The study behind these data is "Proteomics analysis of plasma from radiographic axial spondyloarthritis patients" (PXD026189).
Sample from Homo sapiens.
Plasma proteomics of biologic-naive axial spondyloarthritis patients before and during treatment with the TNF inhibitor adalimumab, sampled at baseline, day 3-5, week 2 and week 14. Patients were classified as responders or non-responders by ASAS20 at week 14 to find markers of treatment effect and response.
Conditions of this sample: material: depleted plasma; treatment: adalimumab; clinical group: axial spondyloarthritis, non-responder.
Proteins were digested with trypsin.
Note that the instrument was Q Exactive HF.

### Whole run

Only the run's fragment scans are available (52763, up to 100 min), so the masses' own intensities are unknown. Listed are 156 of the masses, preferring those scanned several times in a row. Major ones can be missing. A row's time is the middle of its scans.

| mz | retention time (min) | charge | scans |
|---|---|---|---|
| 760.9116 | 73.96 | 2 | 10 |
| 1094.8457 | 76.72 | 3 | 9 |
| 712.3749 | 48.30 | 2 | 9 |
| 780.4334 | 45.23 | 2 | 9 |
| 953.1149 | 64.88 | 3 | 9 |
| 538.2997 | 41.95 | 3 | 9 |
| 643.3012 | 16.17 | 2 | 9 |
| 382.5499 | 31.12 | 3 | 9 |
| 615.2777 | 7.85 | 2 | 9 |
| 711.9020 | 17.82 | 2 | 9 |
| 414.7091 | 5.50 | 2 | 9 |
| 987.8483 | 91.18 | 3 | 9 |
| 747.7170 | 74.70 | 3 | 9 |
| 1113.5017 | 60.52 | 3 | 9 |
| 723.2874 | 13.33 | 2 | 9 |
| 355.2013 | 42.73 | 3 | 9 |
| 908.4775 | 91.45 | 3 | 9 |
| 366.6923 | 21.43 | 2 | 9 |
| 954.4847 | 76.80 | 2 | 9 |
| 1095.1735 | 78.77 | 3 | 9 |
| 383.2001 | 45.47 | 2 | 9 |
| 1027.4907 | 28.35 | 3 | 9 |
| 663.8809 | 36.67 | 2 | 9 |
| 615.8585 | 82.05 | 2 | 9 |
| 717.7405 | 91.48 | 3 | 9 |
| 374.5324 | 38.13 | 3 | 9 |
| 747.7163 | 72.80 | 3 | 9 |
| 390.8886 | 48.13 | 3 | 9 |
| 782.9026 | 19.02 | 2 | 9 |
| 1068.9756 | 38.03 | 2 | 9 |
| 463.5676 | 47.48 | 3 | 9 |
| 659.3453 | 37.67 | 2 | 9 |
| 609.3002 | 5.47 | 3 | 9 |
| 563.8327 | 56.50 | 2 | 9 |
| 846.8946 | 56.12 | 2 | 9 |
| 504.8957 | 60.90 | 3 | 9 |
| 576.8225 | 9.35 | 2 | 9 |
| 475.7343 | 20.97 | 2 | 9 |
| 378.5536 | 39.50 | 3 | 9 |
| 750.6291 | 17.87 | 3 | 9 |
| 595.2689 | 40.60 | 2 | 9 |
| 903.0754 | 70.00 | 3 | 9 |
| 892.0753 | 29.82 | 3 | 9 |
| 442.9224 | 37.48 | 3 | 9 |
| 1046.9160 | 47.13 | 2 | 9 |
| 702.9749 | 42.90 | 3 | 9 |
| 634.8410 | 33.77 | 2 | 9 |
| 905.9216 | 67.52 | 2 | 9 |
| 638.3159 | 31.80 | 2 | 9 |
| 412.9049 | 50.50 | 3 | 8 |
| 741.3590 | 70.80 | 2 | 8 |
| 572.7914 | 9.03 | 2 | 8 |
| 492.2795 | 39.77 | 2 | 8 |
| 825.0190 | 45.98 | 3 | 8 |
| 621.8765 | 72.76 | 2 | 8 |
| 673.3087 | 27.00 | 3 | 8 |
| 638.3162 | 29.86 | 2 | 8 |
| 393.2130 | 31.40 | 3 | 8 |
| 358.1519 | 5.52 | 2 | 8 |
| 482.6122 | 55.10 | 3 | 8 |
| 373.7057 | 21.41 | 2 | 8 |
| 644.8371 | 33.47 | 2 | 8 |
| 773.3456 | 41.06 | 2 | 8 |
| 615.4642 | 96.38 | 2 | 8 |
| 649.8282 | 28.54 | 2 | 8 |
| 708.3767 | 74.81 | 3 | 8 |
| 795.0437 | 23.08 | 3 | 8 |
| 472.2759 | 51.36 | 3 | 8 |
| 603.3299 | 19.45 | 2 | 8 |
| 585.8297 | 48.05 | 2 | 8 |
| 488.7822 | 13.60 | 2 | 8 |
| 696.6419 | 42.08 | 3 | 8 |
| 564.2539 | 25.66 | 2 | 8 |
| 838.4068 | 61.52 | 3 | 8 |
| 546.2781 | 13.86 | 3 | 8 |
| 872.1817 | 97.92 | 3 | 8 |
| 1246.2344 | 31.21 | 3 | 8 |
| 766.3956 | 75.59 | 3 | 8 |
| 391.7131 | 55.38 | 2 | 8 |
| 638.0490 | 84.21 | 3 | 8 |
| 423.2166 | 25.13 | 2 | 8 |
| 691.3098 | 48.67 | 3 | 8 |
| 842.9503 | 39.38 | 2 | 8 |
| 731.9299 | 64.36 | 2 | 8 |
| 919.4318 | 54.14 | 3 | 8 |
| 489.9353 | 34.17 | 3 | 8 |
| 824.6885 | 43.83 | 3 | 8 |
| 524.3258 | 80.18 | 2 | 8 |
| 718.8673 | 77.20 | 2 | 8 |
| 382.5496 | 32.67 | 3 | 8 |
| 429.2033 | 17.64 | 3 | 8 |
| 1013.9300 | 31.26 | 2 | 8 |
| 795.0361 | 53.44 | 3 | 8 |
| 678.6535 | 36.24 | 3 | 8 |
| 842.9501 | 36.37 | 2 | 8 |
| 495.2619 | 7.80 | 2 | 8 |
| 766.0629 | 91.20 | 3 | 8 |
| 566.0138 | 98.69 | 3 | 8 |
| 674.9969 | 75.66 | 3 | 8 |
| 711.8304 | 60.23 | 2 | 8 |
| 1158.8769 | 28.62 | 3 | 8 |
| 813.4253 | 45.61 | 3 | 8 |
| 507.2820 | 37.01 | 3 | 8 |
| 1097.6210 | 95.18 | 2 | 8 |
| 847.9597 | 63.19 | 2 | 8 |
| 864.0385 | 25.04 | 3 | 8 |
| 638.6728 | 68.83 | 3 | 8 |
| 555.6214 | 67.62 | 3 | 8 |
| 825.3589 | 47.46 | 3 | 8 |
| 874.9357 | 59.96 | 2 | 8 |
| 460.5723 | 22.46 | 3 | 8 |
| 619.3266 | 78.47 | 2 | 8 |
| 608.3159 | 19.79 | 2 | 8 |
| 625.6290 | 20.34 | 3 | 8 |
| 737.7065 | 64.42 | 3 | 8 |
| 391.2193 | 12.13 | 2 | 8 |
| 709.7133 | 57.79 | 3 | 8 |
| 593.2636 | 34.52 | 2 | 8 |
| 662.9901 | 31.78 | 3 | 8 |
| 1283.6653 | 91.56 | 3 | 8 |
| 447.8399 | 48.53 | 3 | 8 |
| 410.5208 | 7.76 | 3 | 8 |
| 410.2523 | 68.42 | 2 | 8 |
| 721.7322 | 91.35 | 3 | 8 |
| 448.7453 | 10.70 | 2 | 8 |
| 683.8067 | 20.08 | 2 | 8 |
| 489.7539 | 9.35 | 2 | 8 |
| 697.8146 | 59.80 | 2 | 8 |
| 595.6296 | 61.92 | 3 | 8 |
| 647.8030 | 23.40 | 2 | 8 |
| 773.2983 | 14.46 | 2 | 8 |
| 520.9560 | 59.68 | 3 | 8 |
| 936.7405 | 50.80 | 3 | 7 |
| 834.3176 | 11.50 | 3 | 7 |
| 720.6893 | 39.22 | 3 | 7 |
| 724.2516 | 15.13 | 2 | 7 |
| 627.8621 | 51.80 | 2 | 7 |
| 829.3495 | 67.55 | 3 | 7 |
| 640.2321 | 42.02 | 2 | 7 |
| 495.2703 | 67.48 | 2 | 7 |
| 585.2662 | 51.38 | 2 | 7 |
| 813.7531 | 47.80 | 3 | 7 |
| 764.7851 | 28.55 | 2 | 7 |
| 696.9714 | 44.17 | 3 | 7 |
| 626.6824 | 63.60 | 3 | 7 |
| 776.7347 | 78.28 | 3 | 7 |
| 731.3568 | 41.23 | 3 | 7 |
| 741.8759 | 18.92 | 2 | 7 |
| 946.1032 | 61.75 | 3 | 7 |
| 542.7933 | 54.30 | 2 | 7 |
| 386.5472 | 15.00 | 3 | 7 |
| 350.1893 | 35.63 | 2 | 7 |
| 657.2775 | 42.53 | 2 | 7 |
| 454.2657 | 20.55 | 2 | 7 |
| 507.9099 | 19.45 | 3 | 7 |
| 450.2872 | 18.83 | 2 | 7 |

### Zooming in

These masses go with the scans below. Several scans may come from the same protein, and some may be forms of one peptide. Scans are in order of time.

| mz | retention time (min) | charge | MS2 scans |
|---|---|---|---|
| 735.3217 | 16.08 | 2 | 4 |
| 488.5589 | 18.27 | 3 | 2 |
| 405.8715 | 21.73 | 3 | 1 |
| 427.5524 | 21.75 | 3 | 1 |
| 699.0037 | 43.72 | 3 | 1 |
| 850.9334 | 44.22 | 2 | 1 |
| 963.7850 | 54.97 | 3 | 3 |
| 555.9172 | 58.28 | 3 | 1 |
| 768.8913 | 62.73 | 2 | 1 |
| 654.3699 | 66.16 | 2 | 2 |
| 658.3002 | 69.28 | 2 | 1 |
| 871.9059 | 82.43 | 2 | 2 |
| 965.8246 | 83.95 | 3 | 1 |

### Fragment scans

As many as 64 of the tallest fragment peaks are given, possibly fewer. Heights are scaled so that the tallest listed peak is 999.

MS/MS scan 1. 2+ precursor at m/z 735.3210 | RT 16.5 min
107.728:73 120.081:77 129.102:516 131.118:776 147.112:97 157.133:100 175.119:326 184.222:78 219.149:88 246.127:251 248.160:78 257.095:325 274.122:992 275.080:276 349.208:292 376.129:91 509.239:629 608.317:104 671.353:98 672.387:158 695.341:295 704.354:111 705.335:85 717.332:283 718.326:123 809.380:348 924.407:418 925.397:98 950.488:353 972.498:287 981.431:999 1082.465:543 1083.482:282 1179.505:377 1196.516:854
Assignment: LC(cam)NTGDNSVC(cam)TTK
Reliability: 0.99
Source protein: Plasma kallikrein (KLKB1, P03952)
Annotated peaks:
147.11	y1
248.16	y2
349.21	y3
509.24	y4
695.34	y6
809.38	y7
924.41	y8
981.43	y9
1082.47	y10
1196.52	y11
274.12	b2
129.10	y1-H2O
1179.51	y11-NH3
246.13	a2
275.08	int(C(cam)N)
376.13	int(C(cam)NT)

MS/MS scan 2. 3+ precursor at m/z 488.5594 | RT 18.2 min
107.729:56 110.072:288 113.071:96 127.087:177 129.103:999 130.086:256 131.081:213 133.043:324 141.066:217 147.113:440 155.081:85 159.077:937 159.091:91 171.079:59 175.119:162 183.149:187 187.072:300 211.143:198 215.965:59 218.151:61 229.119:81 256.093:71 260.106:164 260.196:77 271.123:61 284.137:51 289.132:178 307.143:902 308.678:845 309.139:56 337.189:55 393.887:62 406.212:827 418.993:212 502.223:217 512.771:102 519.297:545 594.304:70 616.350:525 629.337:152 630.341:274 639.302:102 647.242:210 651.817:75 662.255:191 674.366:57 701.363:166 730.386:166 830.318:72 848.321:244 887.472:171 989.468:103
Assignment: DAC(cam)KGDSGGPLVC(cam)K
Reliability: 0.99
Source protein: Plasma kallikrein (KLKB1, P03952)
Annotated peaks:
147.11	y1
307.14	y2
406.21	y3
519.30	y4
616.35	y5
308.68	y5 2+
337.19	y6 2+
730.39	y7
989.47	y10
639.30	y12 2+
187.07	b2
647.24	b6
848.32	b9
129.10	y1-H2O
130.09	y1-NH3
289.13	y2-H2O
830.32	b9-H2O
159.08	a2
127.09	int(GP-CO)
155.08	int(GP)
183.15	int(PL-CO)
211.14	int(PL)
260.11	int(VC(cam))
133.04	immonium C(cam)

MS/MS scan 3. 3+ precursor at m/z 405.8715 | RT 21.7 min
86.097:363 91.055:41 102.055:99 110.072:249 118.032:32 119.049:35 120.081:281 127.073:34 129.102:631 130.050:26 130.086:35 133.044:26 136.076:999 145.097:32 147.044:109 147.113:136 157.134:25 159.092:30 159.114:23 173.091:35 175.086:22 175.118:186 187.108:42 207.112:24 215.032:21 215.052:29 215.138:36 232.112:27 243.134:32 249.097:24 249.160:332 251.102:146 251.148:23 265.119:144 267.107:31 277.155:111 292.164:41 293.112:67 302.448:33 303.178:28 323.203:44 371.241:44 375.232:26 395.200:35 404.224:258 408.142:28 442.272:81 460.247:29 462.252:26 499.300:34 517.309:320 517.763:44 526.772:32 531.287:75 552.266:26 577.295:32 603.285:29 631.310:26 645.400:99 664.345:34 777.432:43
Assignment: YQ(deam)DYKITQR
Reliability: 0.99
Source protein: Plasma kallikrein (KLKB1, P03952)
Annotated peaks:
175.12	y1
303.18	y2
404.22	y3
517.31	y4
645.40	y5
323.20	y5 2+
462.25	y7 2+
526.77	y8 2+
293.11	b2
408.14	b3
499.30	y4-H2O
517.76	y8-H2O 2+
265.12	a2
215.14	int(IT)
292.16	int(YK)
86.10	immonium L/I
136.08	immonium Y

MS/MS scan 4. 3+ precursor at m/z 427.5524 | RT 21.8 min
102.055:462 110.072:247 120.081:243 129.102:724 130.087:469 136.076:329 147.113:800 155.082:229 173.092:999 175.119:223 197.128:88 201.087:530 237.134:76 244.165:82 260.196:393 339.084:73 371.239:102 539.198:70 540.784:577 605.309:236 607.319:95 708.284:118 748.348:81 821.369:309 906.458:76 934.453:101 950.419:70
Assignment: AEYRNNC(cam)LLK
Reliability: 0.99
Source protein: Plasma kallikrein (KLKB1, P03952)
Annotated peaks:
147.11	y1
260.20	y2
540.78	y8 2+
605.31	y9 2+
201.09	b2
129.10	y1-H2O
130.09	y1-NH3
173.09	a2
102.06	immonium E
136.08	immonium Y

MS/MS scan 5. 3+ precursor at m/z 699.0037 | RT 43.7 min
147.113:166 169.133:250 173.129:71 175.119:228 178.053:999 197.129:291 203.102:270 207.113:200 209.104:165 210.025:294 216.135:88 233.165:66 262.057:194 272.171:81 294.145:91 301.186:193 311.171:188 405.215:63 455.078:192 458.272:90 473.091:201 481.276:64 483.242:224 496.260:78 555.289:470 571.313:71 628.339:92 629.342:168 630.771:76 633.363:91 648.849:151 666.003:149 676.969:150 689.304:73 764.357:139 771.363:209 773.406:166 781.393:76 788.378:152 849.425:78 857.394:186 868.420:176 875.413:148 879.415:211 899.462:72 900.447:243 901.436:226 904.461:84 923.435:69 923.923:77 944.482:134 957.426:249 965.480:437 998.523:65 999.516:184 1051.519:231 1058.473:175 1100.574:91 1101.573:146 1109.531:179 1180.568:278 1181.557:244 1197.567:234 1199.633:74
Assignment: NPVGLIGAEN(deam)ATGETDPSHSK
Reliability: 0.80
Other contenders: NPVGLIGAENATGETDPSHSK selected as M+1 [0.10]
Either deamidation, or the instrument picked a heavier isotope.
Source protein: Biotinidase (BTD, P43251)
Annotated peaks (first sequence):
147.11	y1
555.29	y5
771.36	y7
957.43	y9
1058.47	y10
311.17	b3
481.28	b5
216.14	y2-H2O
294.15	b3-NH3

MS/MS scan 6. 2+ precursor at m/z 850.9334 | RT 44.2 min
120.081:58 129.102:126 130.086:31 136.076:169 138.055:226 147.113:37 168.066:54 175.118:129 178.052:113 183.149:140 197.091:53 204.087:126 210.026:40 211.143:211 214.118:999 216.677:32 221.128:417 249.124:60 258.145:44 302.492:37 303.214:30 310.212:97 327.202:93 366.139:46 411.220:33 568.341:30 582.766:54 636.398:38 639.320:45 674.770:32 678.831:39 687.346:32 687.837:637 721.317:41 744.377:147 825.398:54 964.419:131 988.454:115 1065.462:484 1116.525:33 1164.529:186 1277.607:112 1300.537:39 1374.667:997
Assignment: VNIPLVTNEEC(cam)Q(deam)KR
Reliability: 0.95
Source protein: Plasma kallikrein (KLKB1, P03952)
Annotated peaks:
175.12	y1
303.21	y2
964.42	y7
1065.46	y8
1164.53	y9
582.77	y9 2+
1277.61	y10
1374.67	y11
687.84	y11 2+
744.38	y12 2+
214.12	b2
327.20	b3
678.83	y11-H2O 2+
197.09	b2-NH3
183.15	int(IP-CO)
211.14	int(IP)
258.15	int(Q(deam)K)
310.21	int(PLV)

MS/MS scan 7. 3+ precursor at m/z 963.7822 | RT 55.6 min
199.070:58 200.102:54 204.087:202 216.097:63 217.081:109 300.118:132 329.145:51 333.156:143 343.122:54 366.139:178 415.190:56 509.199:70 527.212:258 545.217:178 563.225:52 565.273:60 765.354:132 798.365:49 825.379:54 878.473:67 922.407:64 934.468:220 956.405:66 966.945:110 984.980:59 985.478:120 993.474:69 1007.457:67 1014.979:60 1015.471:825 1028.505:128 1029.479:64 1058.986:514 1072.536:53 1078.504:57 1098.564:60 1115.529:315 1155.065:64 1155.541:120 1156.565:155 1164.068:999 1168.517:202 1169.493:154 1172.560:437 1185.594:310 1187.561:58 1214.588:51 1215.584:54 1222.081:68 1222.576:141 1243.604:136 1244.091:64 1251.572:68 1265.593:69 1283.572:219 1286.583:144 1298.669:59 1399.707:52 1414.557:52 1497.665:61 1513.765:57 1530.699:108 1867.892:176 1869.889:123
Assignment: unidentified

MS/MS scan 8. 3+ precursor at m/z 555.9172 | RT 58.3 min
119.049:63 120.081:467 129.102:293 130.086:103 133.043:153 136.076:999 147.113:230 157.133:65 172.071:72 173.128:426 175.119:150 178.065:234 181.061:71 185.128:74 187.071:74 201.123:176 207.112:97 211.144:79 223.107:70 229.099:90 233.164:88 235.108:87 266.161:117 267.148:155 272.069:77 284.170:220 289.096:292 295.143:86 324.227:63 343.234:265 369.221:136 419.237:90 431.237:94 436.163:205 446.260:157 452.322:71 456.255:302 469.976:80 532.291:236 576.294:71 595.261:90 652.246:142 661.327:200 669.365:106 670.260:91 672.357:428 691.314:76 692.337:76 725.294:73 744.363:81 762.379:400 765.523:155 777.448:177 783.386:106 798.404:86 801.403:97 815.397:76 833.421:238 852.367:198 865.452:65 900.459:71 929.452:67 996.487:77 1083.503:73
Assignment: C(cam)QFFSYATQ(deam)TFHK
Reliability: 0.99
Source protein: Plasma kallikrein (KLKB1, P03952)
Annotated peaks:
147.11	y1
284.17	y2
431.24	y3
532.29	y4
661.33	y5
762.38	y6
833.42	y7
996.49	y8
1083.50	y9
289.10	b2
436.16	b3
670.26	b5
129.10	y1-H2O
130.09	y1-NH3
266.16	y2-H2O
267.15	y2-NH3
744.36	y6-H2O
815.40	y7-H2O
272.07	b2-NH3
652.25	b5-H2O
133.04	a1
207.11	int(FS-CO)
235.11	int(FS)
295.14	int(FF)
120.08	immonium F
136.08	immonium Y

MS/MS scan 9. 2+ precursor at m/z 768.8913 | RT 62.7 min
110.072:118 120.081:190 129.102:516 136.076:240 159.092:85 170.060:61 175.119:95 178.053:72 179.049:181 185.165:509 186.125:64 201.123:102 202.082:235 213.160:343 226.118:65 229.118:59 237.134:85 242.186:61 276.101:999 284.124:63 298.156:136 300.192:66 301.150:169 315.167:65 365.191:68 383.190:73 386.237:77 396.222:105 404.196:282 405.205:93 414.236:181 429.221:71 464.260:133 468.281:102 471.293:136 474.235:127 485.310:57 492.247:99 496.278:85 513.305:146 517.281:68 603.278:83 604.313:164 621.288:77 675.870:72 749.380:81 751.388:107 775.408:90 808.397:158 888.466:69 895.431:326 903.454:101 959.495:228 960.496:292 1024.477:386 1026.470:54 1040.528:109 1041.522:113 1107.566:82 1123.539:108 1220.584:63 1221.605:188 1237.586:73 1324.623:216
Assignment: VLSNVESGFSLKPC(cam)
Reliability: 0.99
Source protein: Plasma kallikrein (KLKB1, P03952)
Annotated peaks:
179.05	y1
276.10	y2
404.20	y3
517.28	y4
604.31	y5
751.39	y6
808.40	y7
895.43	y8
1024.48	y9
1123.54	y10
1237.59	y11
1324.62	y12
213.16	b2
300.19	b3
414.24	b4
513.31	b5
396.22	b4-H2O
496.28	b5-NH3
185.17	a2
386.24	a4
485.31	a5
201.12	int(LS)
202.08	int(SN)
229.12	int(VE)
242.19	int(LK)
301.15	int(SNV)
315.17	int(LSN)
120.08	immonium F

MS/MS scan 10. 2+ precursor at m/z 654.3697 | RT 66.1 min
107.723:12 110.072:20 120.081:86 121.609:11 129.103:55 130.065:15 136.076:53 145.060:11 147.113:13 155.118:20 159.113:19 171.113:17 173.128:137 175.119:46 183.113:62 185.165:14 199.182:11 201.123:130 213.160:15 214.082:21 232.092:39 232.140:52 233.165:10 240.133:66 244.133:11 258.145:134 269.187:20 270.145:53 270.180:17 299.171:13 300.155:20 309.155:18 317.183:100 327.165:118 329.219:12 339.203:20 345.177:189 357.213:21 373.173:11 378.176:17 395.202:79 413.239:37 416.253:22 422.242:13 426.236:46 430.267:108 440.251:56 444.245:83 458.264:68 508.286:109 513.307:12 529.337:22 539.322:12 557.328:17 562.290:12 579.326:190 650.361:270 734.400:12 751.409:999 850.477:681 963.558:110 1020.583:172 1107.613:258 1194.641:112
Assignment: LSSGLVTAALYGR
Reliability: 0.99
Source protein: Biotinidase (BTD, P43251)
Annotated peaks:
175.12	y1
232.14	y2
395.20	y3
508.29	y4
579.33	y5
650.36	y6
751.41	y7
850.48	y8
963.56	y9
1020.58	y10
1107.61	y11
1194.64	y12
201.12	b2
345.18	b4
458.26	b5
557.33	b6
378.18	y3-NH3
183.11	b2-H2O
270.15	b3-H2O
327.17	b4-H2O
440.25	b5-H2O
539.32	b6-H2O
173.13	a2
317.18	a4
430.27	a5
529.34	a6
145.06	int(SG)
171.11	int(GL)
185.17	int(LV-CO)
213.16	int(LV)
214.08	int(SSG-H2O)
232.09	int(SSG)
240.13	int(SGL-H2O)
258.15	int(SGL)
270.18	int(GLV)
357.21	int(SGLV)
136.08	immonium Y

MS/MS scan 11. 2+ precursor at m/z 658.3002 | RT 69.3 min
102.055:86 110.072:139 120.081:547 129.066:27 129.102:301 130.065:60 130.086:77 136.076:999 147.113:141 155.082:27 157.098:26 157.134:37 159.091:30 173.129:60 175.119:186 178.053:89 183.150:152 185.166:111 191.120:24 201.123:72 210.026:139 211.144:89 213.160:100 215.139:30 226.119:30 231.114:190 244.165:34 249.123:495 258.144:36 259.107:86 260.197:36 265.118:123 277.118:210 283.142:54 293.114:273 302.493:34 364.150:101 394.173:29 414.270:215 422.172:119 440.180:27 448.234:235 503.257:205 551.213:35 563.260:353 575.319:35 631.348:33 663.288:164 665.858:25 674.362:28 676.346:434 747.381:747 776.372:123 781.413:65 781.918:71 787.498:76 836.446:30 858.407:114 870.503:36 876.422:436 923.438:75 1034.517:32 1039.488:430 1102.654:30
Assignment: EFYEALDC(cam)LR
Reliability: 0.99
Source protein: Alpha-1-acid glycoprotein 1 (ORM1, P02763)
Annotated peaks:
175.12	y1
448.23	y3
563.26	y4
676.35	y5
747.38	y6
876.42	y7
1039.49	y8
277.12	b2
440.18	b3
858.41	y7-H2O
259.11	b2-H2O
422.17	b3-H2O
551.21	b4-H2O
102.06	a1
249.12	a2
265.12	int(YE-CO)
293.11	int(YE)
364.15	int(YEA)
120.08	immonium F
136.08	immonium Y

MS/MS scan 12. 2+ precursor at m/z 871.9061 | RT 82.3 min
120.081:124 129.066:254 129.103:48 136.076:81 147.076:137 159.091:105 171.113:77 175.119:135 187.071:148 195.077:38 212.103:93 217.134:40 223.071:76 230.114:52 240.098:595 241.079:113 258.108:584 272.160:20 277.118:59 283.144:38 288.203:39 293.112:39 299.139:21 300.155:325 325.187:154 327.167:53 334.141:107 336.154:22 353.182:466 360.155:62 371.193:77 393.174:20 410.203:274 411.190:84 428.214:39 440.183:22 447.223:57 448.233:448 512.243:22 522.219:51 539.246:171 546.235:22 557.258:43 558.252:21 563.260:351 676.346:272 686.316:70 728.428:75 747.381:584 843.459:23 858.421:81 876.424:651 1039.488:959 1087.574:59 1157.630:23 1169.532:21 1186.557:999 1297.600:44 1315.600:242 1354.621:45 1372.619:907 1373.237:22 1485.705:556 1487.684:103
Compared with scan 11, this peptide measures about 427.21 Da heavier. The peaks in common include scan 11's y1, y3, y4, y5, y6, y7 and y8.
Assignment: EQLGEFYEALDC(cam)LR
Reliability: 0.99
Source protein: Alpha-1-acid glycoprotein 1 (ORM1, P02763)
Annotated peaks:
175.12	y1
288.20	y2
448.23	y3
563.26	y4
676.35	y5
747.38	y6
876.42	y7
1039.49	y8
1186.56	y9
1315.60	y10
1372.62	y11
1485.71	y12
258.11	b2
371.19	b3
428.21	b4
557.26	b5
546.24	y4-NH3
858.42	y7-H2O
1169.53	y9-NH3
1354.62	y11-H2O
240.10	b2-H2O
241.08	b2-NH3
353.18	b3-H2O
410.20	b4-H2O
411.19	b4-NH3
539.25	b5-H2O
686.32	b6-H2O
230.11	a2
171.11	int(LG)
187.07	int(GE)
277.12	int(EF)
293.11	int(YE)
300.16	int(LGE)
334.14	int(GEF)
440.18	int(EFY)
447.22	int(LGEF)
120.08	immonium F
136.08	immonium Y

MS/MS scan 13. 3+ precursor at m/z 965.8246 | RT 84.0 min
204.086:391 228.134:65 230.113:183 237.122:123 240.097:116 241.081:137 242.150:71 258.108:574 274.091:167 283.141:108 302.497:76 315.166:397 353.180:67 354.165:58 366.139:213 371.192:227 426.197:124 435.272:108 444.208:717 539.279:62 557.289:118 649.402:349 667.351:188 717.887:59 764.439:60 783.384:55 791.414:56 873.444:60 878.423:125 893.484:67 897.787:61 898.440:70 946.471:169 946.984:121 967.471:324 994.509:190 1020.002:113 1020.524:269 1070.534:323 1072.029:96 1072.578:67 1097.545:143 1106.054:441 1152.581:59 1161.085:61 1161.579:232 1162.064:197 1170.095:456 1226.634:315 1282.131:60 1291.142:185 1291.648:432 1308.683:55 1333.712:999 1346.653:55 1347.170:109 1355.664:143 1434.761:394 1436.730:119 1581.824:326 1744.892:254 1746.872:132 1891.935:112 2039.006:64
Assignment: SVQEIQATFFYFTPNKTEDTIFLR
Reliability: 0.99
Source protein: Alpha-1-acid glycoprotein 1 (ORM1, P02763) (or a close relative)
Annotated peaks:
435.27	y3
649.40	y5
764.44	y6
893.48	y7
994.51	y8
1333.71	y11
667.35	y11 2+
1434.76	y12
717.89	y12 2+
1581.82	y13
791.41	y13 2+
1744.89	y14
1891.94	y15
946.47	y15 2+
2039.01	y16
1020.00	y16 2+
1070.53	y17 2+
1106.05	y18 2+
1170.10	y19 2+
1226.63	y20 2+
1291.14	y21 2+
315.17	b3
444.21	b4
557.29	b5
1097.55	y18-NH3 2+
1161.09	y19-H2O 2+
1161.58	y19-NH3 2+
1282.13	y21-H2O 2+
1346.65	y22-NH3 2+
426.20	b4-H2O
539.28	b5-H2O
228.13	int(VQ)
230.11	int(QE-CO)
240.10	int(QE-H2O)
242.15	int(IQ)
258.11	int(QE)
353.18	int(QEI-H2O)
371.19	int(QEI)
1291.65	y21 2+ 13C

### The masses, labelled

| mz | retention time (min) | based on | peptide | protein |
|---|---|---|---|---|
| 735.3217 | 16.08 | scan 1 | LC(cam)NTGDNSVC(cam)TTK | KLKB1 |
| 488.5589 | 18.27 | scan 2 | DAC(cam)KGDSGGPLVC(cam)K | KLKB1 |
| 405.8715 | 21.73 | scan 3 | YQ(deam)DYKITQR | KLKB1 |
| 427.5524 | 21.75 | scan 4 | AEYRNNC(cam)LLK | KLKB1 |
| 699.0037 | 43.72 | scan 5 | NPVGLIGAEN(deam)ATGETDPSHSK (uncertain) | BTD |
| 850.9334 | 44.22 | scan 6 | VNIPLVTNEEC(cam)Q(deam)KR | KLKB1 |
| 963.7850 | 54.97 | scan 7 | no label | - |
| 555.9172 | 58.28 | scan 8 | C(cam)QFFSYATQ(deam)TFHK | KLKB1 |
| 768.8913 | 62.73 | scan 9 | VLSNVESGFSLKPC(cam) | KLKB1 |
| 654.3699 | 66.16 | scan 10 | LSSGLVTAALYGR | BTD |
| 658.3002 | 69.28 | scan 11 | EFYEALDC(cam)LR | ORM1 |
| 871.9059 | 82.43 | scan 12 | EQLGEFYEALDC(cam)LR | ORM1 |
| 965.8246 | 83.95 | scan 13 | SVQEIQATFFYFTPNKTEDTIFLR | ORM1 (or a close relative) |

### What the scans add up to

- Scans 1, 2, 3, 4, 6, 8 and 9: 7 peptides of Plasma kallikrein (KLKB1, P03952). These scans cover residues 147-169, 181-194, 374-386, 538-560 and 572-585 of its 638 residues.
- Scans 5 and 10: 2 peptides of Biotinidase (BTD, P43251). These scans cover residues 340-360 and 526-538 of its 543 residues.
- Scans 11, 12 and 13: 3 peptides of Alpha-1-acid glycoprotein 1 (ORM1, P02763). These scans cover residues 58-81 and 154-167 of its 201 residues. 1 of the peptides could also come from a close relative.